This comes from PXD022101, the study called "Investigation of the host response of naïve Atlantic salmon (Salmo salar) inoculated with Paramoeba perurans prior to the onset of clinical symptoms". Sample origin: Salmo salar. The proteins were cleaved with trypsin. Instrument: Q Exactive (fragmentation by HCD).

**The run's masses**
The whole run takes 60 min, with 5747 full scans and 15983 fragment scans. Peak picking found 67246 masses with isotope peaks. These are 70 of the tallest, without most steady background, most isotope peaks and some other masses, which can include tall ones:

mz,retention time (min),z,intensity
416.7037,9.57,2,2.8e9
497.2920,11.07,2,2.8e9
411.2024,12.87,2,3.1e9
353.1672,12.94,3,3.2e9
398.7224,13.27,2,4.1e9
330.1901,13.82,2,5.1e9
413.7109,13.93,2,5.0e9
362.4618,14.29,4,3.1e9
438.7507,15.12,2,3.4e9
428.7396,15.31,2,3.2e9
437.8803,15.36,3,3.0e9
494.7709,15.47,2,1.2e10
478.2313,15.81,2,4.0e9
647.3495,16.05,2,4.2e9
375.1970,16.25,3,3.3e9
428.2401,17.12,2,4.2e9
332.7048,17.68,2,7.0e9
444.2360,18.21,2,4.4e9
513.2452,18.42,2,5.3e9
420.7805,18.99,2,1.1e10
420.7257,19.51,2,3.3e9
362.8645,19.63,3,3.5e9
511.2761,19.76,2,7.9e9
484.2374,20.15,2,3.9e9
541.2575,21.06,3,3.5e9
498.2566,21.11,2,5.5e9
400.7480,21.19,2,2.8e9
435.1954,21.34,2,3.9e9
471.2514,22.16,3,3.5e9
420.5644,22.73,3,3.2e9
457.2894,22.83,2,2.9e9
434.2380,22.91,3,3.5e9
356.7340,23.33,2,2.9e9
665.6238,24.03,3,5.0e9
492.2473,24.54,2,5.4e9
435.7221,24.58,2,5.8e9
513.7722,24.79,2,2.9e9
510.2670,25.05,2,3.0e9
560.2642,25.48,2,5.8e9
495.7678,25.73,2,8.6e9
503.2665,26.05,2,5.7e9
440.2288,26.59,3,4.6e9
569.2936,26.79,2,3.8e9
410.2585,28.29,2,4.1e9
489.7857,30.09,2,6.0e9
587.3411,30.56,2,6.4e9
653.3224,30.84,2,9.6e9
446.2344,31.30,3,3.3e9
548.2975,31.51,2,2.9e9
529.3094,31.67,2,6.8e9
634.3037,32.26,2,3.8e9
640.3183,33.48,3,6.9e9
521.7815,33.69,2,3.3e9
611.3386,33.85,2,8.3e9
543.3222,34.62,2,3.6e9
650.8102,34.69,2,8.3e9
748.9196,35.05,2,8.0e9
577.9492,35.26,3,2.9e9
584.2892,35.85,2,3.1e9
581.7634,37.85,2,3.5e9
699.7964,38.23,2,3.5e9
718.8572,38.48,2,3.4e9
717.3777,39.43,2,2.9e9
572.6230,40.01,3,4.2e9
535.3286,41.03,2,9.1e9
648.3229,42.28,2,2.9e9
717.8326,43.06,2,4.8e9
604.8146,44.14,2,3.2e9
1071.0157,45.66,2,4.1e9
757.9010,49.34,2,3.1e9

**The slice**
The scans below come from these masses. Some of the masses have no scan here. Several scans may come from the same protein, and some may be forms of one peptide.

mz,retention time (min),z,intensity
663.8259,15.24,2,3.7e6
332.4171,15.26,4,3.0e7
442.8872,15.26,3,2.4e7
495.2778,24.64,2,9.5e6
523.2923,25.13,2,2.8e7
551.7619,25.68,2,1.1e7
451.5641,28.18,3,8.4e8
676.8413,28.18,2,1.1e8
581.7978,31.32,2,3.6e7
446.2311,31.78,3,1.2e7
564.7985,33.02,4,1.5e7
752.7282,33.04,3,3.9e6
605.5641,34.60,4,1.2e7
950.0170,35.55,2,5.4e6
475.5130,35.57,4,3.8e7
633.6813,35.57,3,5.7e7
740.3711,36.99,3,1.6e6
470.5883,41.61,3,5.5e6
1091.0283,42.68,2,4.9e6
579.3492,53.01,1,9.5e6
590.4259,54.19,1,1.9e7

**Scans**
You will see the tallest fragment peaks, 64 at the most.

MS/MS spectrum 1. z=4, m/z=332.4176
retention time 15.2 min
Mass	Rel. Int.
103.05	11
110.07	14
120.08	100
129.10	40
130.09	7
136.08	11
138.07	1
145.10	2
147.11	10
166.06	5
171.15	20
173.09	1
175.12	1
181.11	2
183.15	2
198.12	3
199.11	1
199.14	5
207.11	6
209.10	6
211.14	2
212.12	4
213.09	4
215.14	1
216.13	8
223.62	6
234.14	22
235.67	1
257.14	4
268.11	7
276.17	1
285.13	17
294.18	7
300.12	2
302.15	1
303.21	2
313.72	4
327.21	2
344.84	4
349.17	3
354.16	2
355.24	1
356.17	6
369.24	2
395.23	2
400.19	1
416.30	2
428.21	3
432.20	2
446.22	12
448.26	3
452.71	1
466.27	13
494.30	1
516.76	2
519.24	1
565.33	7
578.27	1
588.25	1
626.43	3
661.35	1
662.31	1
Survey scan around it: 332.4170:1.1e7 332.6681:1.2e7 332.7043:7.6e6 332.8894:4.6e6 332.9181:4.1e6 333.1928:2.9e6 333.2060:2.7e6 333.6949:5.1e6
Interpreted peaks: 147.11 y1 +K, 234.14 y2 +S, 349.17 y3 +D, 446.22 y4 +P, 223.62 y4++, 661.35 y6 +SK, 516.76 y9++ +HAY, 344.84 y9+++, 432.20 b3 +FFH, 129.10 y1-H2O, 130.09 y1-NH3, 216.13 y2-H2O, 428.21 y4-H2O, 181.11 HA-CO internal, 209.10 HA internal, 213.09 PD internal, 257.14 FH-CO internal, 285.13 FH internal, 300.12 PDS internal, 356.17 FHA internal, 519.24 FHAY internal, 110.07 imm(H), 120.08 imm(F), 136.08 imm(Y)
Best candidate: FFHAYSKPDSK, 99%

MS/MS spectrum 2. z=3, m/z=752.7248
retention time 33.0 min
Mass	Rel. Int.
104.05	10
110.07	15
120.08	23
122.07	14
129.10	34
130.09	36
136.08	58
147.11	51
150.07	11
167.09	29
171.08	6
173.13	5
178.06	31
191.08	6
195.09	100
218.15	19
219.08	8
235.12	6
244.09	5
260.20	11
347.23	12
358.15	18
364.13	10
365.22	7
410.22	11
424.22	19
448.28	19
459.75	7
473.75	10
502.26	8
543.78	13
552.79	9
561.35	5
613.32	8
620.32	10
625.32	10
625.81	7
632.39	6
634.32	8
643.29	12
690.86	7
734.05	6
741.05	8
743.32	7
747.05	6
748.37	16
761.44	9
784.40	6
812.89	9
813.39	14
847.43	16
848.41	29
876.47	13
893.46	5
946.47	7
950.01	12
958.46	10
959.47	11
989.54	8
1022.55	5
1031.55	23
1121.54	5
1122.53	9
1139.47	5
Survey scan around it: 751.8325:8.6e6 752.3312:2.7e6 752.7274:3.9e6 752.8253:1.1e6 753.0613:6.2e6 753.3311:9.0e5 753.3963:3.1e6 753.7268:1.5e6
Interpreted peaks: 147.11 y1 +K, 260.20 y2 +I, 347.23 y3 +S, 448.28 y4 +T, 561.35 y5 +I, 632.39 y6 +A, 761.44 y7 +E, 876.47 y8 +D, 989.54 y9 +L, 950.01 y17++, 1031.55 y18++ +Y, 195.09 b2 +GH, 358.15 b3 +Y, 613.32 b5 +VR, 847.43 b7 +PH, 424.22 b7++, 473.75 b8++ +V, 502.26 b9++ +G, 552.79 b10++ +T, 634.32 b11++ +Y, 690.86 b12++ +L, 748.37 b13++ +D, 812.89 b14++ +E, 848.41 b15++ +A, 129.10 y1-H2O, 130.09 y1-NH3, 1022.55 y18-H2O++, 543.78 b10-H2O++, 625.32 b11-H2O++, 625.81 b11-NH3++, 946.47 b17-H2O++, 167.09 a2, 747.05 prec-NH3+++, 235.12 PH internal, 110.07 imm(H), 136.08 imm(Y), 813.39 b14++ isotope
Best candidate: GHYVRPHVGTYLDEAITSIK, 90%

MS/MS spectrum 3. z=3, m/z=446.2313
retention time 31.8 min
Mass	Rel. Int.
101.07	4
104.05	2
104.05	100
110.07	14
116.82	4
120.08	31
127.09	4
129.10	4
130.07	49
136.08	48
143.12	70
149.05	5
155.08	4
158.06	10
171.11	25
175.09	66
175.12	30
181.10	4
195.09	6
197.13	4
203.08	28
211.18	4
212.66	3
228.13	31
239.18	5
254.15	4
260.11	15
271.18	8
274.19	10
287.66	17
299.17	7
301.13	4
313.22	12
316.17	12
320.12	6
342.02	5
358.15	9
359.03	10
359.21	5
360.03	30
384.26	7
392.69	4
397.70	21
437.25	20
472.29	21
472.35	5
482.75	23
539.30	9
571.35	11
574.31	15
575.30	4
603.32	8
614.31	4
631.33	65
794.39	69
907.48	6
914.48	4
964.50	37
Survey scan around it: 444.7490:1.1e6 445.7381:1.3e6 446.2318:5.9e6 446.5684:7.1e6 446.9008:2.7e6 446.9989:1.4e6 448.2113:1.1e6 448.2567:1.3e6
Interpreted peaks: 175.12 y1 +R, 274.19 y2 +V, 437.25 y3 +Y, 574.31 y4 +H, 287.66 y4++, 631.33 y5 +G, 316.17 y5++, 794.39 y6 +Y, 397.70 y6++, 907.48 y7 +L, 964.50 y8 +G, 482.75 y8++, 539.30 y9++ +L, 203.08 b2 +MA, 260.11 b3 +G, 175.09 a2, 143.12 GL-CO internal, 171.11 GL internal, 195.09 GH internal, 228.13 GLG internal, 299.17 AGLG internal, 301.13 HY internal, 358.15 YGH internal, 104.05 imm(M), 110.07 imm(H), 136.08 imm(Y)
Best candidate: MAGLGLYGHYVR, 99%

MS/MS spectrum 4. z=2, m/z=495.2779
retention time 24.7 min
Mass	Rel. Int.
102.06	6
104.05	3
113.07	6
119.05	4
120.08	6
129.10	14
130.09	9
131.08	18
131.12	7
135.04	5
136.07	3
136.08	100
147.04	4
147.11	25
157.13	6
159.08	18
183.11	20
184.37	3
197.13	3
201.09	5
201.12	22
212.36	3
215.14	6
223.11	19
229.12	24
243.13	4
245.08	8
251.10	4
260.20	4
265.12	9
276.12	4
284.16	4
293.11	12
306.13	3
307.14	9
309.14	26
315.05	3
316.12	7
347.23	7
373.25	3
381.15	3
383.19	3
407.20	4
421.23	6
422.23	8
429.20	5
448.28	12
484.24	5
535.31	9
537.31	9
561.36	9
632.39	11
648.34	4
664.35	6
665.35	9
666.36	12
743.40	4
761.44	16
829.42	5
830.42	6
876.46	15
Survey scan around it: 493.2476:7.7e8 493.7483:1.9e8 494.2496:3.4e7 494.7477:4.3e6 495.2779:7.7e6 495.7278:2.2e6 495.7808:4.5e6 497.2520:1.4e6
Relative to scan 2, the neutral mass is about 1266.61 Da lighter. The peaks in common include scan 2's y1, y2, y3, y4, y5, y6, y7 and y8.
Interpreted peaks: 147.11 y1 +K, 260.20 y2 +I, 347.23 y3 +S, 448.28 y4 +T, 561.36 y5 +I, 632.39 y6 +A, 761.44 y7 +E, 876.46 y8 +D, 229.12 b2 +LD, 429.20 b4 +EA, 129.10 y1-H2O, 130.09 y1-NH3, 201.12 a2, 316.12 DEA internal, 102.06 imm(E)
Best candidate: LDEAITSIK, 99%

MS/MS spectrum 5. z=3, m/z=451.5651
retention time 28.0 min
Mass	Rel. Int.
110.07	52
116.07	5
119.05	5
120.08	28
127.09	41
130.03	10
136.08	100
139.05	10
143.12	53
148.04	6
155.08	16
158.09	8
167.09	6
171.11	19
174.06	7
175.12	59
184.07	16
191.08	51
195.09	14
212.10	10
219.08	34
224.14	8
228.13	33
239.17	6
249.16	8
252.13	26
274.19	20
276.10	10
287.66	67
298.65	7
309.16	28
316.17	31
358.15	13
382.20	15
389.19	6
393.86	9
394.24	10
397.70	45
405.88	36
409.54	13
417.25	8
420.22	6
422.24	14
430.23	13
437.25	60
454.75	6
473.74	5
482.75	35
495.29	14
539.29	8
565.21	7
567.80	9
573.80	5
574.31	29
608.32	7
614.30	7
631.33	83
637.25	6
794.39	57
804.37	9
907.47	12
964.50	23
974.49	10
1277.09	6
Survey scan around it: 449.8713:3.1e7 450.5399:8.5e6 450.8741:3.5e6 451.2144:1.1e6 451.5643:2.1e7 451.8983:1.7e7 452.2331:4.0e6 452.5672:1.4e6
Against scan 3, this peptide measures about 16.00 Da heavier. The peaks in common include that scan's y5, y5++, y6, y6++, y7, y8, y8++ and y9++. Moved by the same mass: scan 3's b2 to 219.08, b3 to 276.10.
Interpreted peaks: 175.12 y1 +R, 274.19 y2 +V, 437.25 y3 +Y, 574.31 y4 +H, 287.66 y4++, 631.33 y5 +G, 316.17 y5++, 794.39 y6 +Y, 397.70 y6++, 907.47 y7 +L, 964.50 y8 +G, 482.75 y8++, 539.29 y9++ +L, 567.80 y10++ +G, 219.08 b2 +M[+15.9949]A, 276.10 b3 +G, 389.19 b4 +L, 158.09 y1-NH3, 420.22 y3-NH3, 614.30 y5-NH3, 155.08 b2-CH4SO, 212.10 b3-CH4SO, 495.29 b6-CH4SO, 191.08 a2, 430.23 prec-CH4SO+++, 143.12 GL-CO internal, 167.09 GH-CO internal, 171.11 GL internal, 195.09 GH internal, 228.13 GLG internal, 358.15 YGH internal, 110.07 imm(H), 136.08 imm(Y)
Best candidate: M[+15.9949]AGLGLYGHYVR, 99%

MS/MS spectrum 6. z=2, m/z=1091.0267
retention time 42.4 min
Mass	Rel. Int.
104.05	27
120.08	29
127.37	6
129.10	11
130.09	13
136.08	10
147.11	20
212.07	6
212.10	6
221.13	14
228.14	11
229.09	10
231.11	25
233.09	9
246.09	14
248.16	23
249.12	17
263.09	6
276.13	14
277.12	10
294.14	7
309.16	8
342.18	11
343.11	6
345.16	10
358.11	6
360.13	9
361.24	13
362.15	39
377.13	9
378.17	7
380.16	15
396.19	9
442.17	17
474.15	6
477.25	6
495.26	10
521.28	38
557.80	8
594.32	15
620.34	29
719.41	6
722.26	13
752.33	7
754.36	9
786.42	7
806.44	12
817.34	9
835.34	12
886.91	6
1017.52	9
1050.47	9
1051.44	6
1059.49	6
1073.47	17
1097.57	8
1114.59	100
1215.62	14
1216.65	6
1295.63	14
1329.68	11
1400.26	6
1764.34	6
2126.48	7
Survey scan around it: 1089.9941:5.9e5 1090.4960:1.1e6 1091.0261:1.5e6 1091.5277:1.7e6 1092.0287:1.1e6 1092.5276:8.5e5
Interpreted peaks: 147.11 y1 +K, 248.16 y2 +T, 361.24 y3 +L, 521.28 y4 +C[+57.0215], 620.34 y5 +V, 719.41 y6 +V, 806.44 y7 +S, 1114.59 y10 +PPN, 557.80 y10++, 1215.62 y11 +T, 1329.68 y12 +N, 249.12 b2 +FT, 380.16 b3 +M, 129.10 y1-H2O, 130.09 y1-NH3, 1097.57 y10-NH3, 231.11 b2-H2O, 362.15 b3-H2O, 722.26 b6-NH3, 835.34 b7-NH3, 221.13 a2, 212.10 PN internal, 228.14 NL internal, 229.09 NN internal, 233.09 TM internal, 246.09 MN internal, 263.09 MM internal, 309.16 PPN internal, 342.18 NNL internal, 360.13 MNN internal, 377.13 MMN internal, 396.19 PPNS internal, 495.26 PPNSV internal, 594.32 PPNSVV internal, 104.05 imm(M), 120.08 imm(F)
Best candidate: FTMMNNLNTPPNSVVC[+57.0215]LTK, 99%

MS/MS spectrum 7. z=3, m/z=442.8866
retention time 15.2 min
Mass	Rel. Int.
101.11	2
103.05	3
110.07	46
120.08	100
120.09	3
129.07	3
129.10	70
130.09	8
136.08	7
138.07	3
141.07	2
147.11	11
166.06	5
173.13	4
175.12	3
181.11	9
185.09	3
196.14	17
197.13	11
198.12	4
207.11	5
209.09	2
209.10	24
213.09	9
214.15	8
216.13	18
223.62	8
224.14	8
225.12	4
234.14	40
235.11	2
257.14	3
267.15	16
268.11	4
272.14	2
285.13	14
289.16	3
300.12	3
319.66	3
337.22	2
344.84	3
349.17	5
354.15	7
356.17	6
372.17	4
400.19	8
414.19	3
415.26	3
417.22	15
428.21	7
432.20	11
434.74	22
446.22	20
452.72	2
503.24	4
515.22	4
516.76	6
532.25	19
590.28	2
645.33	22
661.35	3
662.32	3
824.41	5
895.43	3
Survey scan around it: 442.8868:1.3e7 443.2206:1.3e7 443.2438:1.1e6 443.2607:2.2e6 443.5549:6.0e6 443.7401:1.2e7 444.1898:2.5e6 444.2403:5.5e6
The same neutral mass as scan 1, in a different charge state and at about the same time. Shared peaks include scan 1's y1, y2, y3, y4, y4++, y6, y9++ and y9+++.
Interpreted peaks: 147.11 y1 +K, 234.14 y2 +S, 349.17 y3 +D, 446.22 y4 +P, 223.62 y4++, 661.35 y6 +SK, 824.41 y7 +Y, 516.76 y9++ +HA, 344.84 y9+++, 432.20 b3 +FFH, 503.24 b4 +A, 129.10 y1-H2O, 130.09 y1-NH3, 216.13 y2-H2O, 428.21 y4-H2O, 414.19 b3-H2O, 267.15 a2, 181.11 HA-CO internal, 185.09 PD-CO internal, 207.11 AY-CO internal, 209.10 HA internal, 213.09 PD internal, 235.11 AY internal, 257.14 FH-CO internal, 285.13 FH internal, 300.12 PDS internal, 356.17 FHA internal, 372.17 HAY internal, 101.11 imm(K), 110.07 imm(H), 120.08 imm(F), 136.08 imm(Y)
Best candidate: FFHAYSKPDSK, 99%

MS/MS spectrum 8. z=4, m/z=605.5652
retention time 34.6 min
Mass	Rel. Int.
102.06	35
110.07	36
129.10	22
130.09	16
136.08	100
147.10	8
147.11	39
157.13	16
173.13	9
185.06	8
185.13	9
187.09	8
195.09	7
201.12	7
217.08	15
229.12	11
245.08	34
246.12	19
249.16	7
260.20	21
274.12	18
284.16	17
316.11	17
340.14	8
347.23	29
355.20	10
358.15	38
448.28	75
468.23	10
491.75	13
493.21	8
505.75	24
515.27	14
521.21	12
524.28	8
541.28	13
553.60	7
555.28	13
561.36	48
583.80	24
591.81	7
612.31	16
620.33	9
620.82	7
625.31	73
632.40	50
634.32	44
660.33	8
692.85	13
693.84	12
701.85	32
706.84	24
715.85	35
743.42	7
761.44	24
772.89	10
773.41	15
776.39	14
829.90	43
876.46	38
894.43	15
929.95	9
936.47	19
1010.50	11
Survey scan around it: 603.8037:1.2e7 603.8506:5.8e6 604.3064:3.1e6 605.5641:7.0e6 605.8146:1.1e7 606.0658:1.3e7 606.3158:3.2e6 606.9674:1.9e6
Relative to scan 2, this peptide measures about 163.08 Da heavier. The peaks in common include that scan's y1, y2, y3, y4, y5, y6, y7 and y8. Moved by the same mass, divided by the ion's charge: that scan's b5 to 776.39 (b6 here), b7 to 1010.50 (b8 here), b7++ to 505.75 (b8++ here), b8++ to 555.28 (b9++ here), b9++ to 583.80 (b10++ here).
Interpreted peaks: 147.11 y1 +K, 260.20 y2 +I, 347.23 y3 +S, 448.28 y4 +T, 561.36 y5 +I, 632.40 y6 +A, 761.44 y7 +E, 876.46 y8 +D, 358.15 b3 +YGH, 521.21 b4 +Y, 776.39 b6 +VR, 1010.50 b8 +PH, 505.75 b8++, 555.28 b9++ +V, 583.80 b10++ +G, 634.32 b11++ +T, 715.85 b12++ +Y, 829.90 b14++ +LD, 553.60 b14+++, 894.43 b15++ +E, 929.95 b16++ +A, 129.10 y1-H2O, 130.09 y1-NH3, 743.42 y7-H2O, 340.14 b3-H2O, 625.31 b11-H2O++, 706.84 b12-H2O++, 157.13 AI-CO internal, 173.13 SI-CO internal, 185.13 AI internal, 195.09 GH internal, 201.12 SI internal, 217.08 DE-CO internal, 229.12 LD internal, 245.08 DE internal, 316.11 DEA internal, 102.06 imm(E), 110.07 imm(H), 136.08 imm(Y)
Best candidate: YGHYVRPHVGTYLDEAITSIK, 99%

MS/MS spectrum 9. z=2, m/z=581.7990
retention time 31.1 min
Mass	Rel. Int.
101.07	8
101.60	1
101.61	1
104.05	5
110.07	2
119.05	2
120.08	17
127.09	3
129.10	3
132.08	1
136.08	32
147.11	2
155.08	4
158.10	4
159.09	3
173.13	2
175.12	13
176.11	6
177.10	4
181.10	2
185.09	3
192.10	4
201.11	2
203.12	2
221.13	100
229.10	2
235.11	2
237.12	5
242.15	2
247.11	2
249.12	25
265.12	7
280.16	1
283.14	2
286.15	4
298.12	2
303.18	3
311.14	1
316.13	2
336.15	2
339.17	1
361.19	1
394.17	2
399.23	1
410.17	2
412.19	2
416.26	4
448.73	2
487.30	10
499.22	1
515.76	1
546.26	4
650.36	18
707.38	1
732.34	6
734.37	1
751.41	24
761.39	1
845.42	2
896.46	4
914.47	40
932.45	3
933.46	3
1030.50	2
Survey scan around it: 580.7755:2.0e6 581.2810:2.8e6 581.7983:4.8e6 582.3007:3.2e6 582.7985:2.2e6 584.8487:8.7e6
Interpreted peaks: 175.12 y1 +R, 303.18 y2 +Q, 416.26 y3 +L, 487.30 y4 +A, 650.36 y5 +Y, 751.41 y6 +T, 914.47 y7 +Y, 249.12 b2 +TF, 412.19 b3 +Y, 286.15 y2-NH3, 399.23 y3-NH3, 896.46 y7-H2O, 448.73 y7-H2O++, 394.17 b3-H2O, 221.13 a2, 235.11 YA internal, 237.12 YT-CO internal, 242.15 LQ internal, 247.11 YT-H2O internal, 265.12 YT internal, 283.14 FY-CO internal, 311.14 FY internal, 336.15 TYA internal, 499.22 YTYA internal, 101.07 imm(Q), 120.08 imm(F), 136.08 imm(Y)
Best candidate: TFYTYALQR, 99%

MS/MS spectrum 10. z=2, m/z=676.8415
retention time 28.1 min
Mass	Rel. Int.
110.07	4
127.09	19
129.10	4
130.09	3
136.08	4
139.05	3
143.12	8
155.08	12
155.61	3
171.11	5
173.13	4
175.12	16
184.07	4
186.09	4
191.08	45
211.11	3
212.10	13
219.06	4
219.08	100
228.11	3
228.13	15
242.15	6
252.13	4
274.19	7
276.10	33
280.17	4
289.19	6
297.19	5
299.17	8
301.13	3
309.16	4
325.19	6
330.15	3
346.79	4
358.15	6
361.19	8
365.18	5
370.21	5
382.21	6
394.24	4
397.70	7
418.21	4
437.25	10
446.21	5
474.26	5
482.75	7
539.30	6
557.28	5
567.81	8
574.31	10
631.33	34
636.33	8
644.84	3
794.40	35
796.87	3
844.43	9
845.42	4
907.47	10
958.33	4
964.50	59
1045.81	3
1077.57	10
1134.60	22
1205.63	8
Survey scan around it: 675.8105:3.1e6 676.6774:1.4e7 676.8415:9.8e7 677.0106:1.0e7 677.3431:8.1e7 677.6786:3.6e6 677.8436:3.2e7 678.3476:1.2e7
The same neutral mass as scan 5, at another charge and at about the same time. Shared peaks include scan 5's y5, y6, y6++, y7, y8, y8++, y9++ and y10++.
Interpreted peaks: 175.12 y1 +R, 274.19 y2 +V, 437.25 y3 +Y, 574.31 y4 +H, 631.33 y5 +G, 794.40 y6 +Y, 397.70 y6++, 907.47 y7 +L, 964.50 y8 +G, 482.75 y8++, 1077.57 y9 +L, 539.30 y9++, 1134.60 y10 +G, 567.81 y10++, 1205.63 y11 +A, 219.08 b2 +M[+15.9949]A, 276.10 b3 +G, 446.21 b5 +LG, 557.28 y4-NH3, 155.08 b2-CH4SO, 212.10 b3-CH4SO, 325.19 b4-CH4SO, 382.21 b5-CH4SO, 191.08 a2, 418.21 a5, 644.84 prec-CH4SO++, 143.12 GL-CO internal, 171.11 GL internal, 228.13 GLG internal, 242.15 AGL internal, 299.17 AGLG internal, 301.13 HY internal, 358.15 YGH internal, 110.07 imm(H), 136.08 imm(Y)
Best candidate: M[+15.9949]AGLGLYGHYVR, 99%

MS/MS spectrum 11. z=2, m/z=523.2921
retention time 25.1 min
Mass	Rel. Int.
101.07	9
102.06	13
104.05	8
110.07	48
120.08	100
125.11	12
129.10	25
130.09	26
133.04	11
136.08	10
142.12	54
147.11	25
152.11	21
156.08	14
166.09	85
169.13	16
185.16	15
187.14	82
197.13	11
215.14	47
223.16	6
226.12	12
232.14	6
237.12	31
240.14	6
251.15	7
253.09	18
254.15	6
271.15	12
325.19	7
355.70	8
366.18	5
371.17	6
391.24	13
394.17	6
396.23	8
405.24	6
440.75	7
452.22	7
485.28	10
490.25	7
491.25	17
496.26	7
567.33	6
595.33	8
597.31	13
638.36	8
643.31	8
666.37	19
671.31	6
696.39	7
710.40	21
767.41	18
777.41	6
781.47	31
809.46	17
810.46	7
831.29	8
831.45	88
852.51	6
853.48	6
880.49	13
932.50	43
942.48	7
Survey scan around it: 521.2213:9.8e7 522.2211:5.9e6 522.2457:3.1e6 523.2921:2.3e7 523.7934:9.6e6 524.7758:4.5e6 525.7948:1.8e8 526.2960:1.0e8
Interpreted peaks: 166.09 y1 +F, 237.12 y2 +A, 831.45 y8, 932.50 y9 +T, 215.14 b2 +LT, 485.28 b5 +GGR, 710.40 b7 +PQ, 355.70 b7++, 809.46 b8 +V, 405.24 b8++, 880.49 b9 +A, 440.75 b9++, 197.13 b2-H2O, 254.15 b3-H2O, 396.23 b8-H2O++, 187.14 a2, 781.47 a8, 226.12 PQ internal, 271.15 GGR internal, 325.19 PQV internal, 101.07 imm(Q), 120.08 imm(F)
Best candidate: LTGGRPQVAF, 99%

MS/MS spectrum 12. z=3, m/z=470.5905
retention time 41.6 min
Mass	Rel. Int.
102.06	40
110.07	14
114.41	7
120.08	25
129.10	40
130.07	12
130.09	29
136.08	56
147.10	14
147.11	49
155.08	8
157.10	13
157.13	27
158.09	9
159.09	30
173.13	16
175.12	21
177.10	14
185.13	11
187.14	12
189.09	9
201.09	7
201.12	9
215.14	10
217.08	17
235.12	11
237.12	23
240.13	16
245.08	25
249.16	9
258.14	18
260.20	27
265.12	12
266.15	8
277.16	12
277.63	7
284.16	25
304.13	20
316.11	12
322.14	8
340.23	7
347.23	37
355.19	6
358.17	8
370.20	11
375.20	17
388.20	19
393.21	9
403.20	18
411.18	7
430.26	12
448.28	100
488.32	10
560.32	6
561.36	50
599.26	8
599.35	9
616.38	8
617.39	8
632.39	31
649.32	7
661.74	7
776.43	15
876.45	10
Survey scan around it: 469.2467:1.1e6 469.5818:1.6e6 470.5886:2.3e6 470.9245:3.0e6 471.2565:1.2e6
Compared with scan 4, this peptide measures about 420.21 Da heavier. Shared peaks include that scan's y1, y2, y3, y4, y5 and y6. Moved by the same mass: that scan's b2 to 649.32 (b6 here).
Interpreted peaks: 147.11 y1 +K, 260.20 y2 +I, 347.23 y3 +S, 448.28 y4 +T, 561.36 y5 +I, 632.39 y6 +A, 157.10 b2 +VG, 258.14 b3 +T, 649.32 b6 +YLD, 130.09 y1-NH3, 430.26 y4-H2O, 240.13 b3-H2O, 403.20 b4-H2O, 129.10 a2, 157.13 AI-CO internal, 173.13 SI-CO internal, 185.13 AI internal, 187.14 IT-CO internal, 189.09 TS internal, 201.09 EA internal, 201.12 SI internal, 215.14 IT internal, 217.08 DE-CO internal, 237.12 TY-CO internal, 245.08 DE internal, 249.16 YL-CO internal, 265.12 TY internal, 277.16 YL internal, 304.13 GTY-H2O internal, 316.11 DEA internal, 322.14 GTY internal, 102.06 imm(E), 136.08 imm(Y)
Best candidate: VGTYLDEAITSIK, 99%

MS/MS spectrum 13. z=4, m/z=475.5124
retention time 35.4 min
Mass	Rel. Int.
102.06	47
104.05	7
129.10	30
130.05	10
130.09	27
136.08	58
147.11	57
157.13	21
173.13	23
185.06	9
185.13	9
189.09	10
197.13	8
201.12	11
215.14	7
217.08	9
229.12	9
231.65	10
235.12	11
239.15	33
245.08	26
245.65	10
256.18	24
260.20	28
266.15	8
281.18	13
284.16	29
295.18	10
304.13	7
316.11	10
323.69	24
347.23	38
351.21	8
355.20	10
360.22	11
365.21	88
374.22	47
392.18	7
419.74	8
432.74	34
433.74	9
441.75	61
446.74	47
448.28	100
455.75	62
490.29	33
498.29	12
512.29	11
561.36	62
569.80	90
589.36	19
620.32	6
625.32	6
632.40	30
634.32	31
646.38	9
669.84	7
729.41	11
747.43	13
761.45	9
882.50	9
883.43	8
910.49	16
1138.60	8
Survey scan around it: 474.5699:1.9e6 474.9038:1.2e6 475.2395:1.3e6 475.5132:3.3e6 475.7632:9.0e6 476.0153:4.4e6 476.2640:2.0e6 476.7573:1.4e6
Against scan 2, this peptide measures about 357.13 Da lighter. Recurring here: scan 2's y1, y2, y3, y4, y5, y6 and y7. Shifted by that mass, divided by the ion's charge: scan 2's b5 to 256.18 (b2 here), b7 to 490.29 (b4 here), b7++ to 245.65 (b4++ here), b8++ to 295.18 (b5++ here), b9++ to 323.69 (b6++ here).
Interpreted peaks: 147.11 y1 +K, 260.20 y2 +I, 347.23 y3 +S, 448.28 y4 +T, 561.36 y5 +I, 281.18 y5++, 632.40 y6 +A, 761.45 y7 +E, 256.18 b2 +VR, 490.29 b4 +PH, 245.65 b4++, 589.36 b5 +V, 295.18 b5++, 646.38 b6 +G, 323.69 b6++, 747.43 b7 +T, 374.22 b7++, 910.49 b8 +Y, 455.75 b8++, 512.29 b9++ +L, 1138.60 b10 +D, 569.80 b10++, 634.32 b11++ +E, 669.84 b12++ +A, 129.10 y1-H2O, 130.09 y1-NH3, 239.15 b2-NH3, 729.41 b7-H2O, 365.21 b7-H2O++, 446.74 b8-H2O++, 625.32 b11-H2O++, 882.50 a8, 157.13 AI-CO internal, 173.13 SI-CO internal, 185.13 AI internal, 189.09 TS internal, 197.13 IT-H2O internal, 201.12 SI internal, 215.14 IT internal, 217.08 DE-CO internal, 229.12 LD internal, 235.12 PH internal, 245.08 DE internal, 316.11 DEA internal, 392.18 YLD internal, 102.06 imm(E), 136.08 imm(Y)
Best candidate: VRPHVGTYLDEAITSIK, 99%

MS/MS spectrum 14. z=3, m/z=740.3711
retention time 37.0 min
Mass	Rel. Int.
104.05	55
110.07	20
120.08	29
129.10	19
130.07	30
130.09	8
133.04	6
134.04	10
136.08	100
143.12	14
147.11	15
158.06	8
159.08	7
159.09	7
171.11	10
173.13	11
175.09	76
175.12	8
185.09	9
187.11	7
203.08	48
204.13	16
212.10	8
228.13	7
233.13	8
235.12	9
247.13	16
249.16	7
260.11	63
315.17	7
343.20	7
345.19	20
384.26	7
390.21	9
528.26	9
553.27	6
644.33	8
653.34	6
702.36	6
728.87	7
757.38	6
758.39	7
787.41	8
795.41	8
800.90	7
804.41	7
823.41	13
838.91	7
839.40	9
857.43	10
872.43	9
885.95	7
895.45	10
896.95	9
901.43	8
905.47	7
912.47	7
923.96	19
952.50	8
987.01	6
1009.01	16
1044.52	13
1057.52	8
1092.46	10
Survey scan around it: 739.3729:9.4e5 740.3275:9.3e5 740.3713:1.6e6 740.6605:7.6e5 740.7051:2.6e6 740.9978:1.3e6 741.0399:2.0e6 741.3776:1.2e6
Against scan 3, this peptide measures about 882.42 Da heavier. Shared peaks include scan 3's b2 and b3. Shifted by that mass, divided by the ion's charge: scan 3's y1 to 1057.52 (y9 here), y4++ to 728.87 (y12++ here), y5++ to 757.38 (y13++ here), y6++ to 838.91 (y14++ here), y8++ to 923.96 (y16++ here).
Interpreted peaks: 134.04 y1 +D, 247.13 y2 +L, 901.43 y8, 1057.52 y9 +R, 728.87 y12++ +HYV, 757.38 y13++ +G, 838.91 y14++ +Y, 895.45 y15++ +L, 923.96 y16++ +G, 1009.01 y18++ +GL, 1044.52 y19++ +A, 203.08 b2 +MA, 260.11 b3 +G, 905.47 b17++, 987.01 b18++ +Y, 896.95 b17-NH3++, 175.09 a2, 143.12 GL-CO internal, 159.08 GT internal, 171.11 GL internal, 228.13 GLG internal, 235.12 PH internal, 104.05 imm(M), 110.07 imm(H), 136.08 imm(Y), 839.40 y14++ isotope
Best candidate: MAGLGLYGHYVRPHVGTYLD, 99%

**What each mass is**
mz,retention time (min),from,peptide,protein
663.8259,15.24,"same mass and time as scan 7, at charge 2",FFHAYSKPDSK,Sulfhydryl oxidase (A0A1S3PBL0)
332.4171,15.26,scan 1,FFHAYSKPDSK,Sulfhydryl oxidase (A0A1S3PBL0)
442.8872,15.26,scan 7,FFHAYSKPDSK,Sulfhydryl oxidase (A0A1S3PBL0)
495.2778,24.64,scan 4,LDEAITSIK,Apolipoprotein A-II (A0A1S3RYP1)
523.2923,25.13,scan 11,LTGGRPQVAF,Complement C1q-like protein 2 isoform X1 (A0A1S3R8C1)
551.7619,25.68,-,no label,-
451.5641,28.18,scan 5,M[+15.9949]AGLGLYGHYVR,Apolipoprotein A-II (A0A1S3RYP1)
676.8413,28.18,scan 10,M[+15.9949]AGLGLYGHYVR,Apolipoprotein A-II (A0A1S3RYP1)
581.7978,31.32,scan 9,TFYTYALQR,Sulfhydryl oxidase (A0A1S3PBL0)
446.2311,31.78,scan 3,MAGLGLYGHYVR,Apolipoprotein A-II (A0A1S3RYP1)
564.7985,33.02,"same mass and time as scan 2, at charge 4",GHYVRPHVGTYLDEAITSIK,Apolipoprotein A-II (A0A1S3RYP1)
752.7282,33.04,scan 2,GHYVRPHVGTYLDEAITSIK,Apolipoprotein A-II (A0A1S3RYP1)
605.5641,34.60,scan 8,YGHYVRPHVGTYLDEAITSIK,Apolipoprotein A-II (A0A1S3RYP1)
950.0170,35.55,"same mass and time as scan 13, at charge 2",VRPHVGTYLDEAITSIK,Apolipoprotein A-II (A0A1S3RYP1)
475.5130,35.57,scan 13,VRPHVGTYLDEAITSIK,Apolipoprotein A-II (A0A1S3RYP1)
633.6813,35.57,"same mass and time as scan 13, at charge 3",VRPHVGTYLDEAITSIK,Apolipoprotein A-II (A0A1S3RYP1)
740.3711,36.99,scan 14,MAGLGLYGHYVRPHVGTYLD,Apolipoprotein A-II (A0A1S3RYP1)
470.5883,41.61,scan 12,VGTYLDEAITSIK,Apolipoprotein A-II (A0A1S3RYP1)
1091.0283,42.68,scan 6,FTMMNNLNTPPNSVVC[+57.0215]LTK,Complement C1q-like protein 2 isoform X1 (A0A1S3R8C1)
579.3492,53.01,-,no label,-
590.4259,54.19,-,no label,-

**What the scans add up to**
- Scans 1, 7 and 9: 2 peptides of Sulfhydryl oxidase (LOC106584316, A0A1S3PBL0). These scans cover residues 132-142 and 267-275 of its 812 residues.
- Scans 2, 3, 4, 5, 8, 10, 12, 13 and 14: 7 peptides of Apolipoprotein A-II (LOC106605687, A0A1S3RYP1). These scans cover residues 148-174 of its 185 residues.
- Scans 6 and 11: 2 peptides of Complement C1q-like protein 2 isoform X1 (LOC106601034, A0A1S3R8C1). These scans cover residues 94-103 and 158-176 of its 238 residues.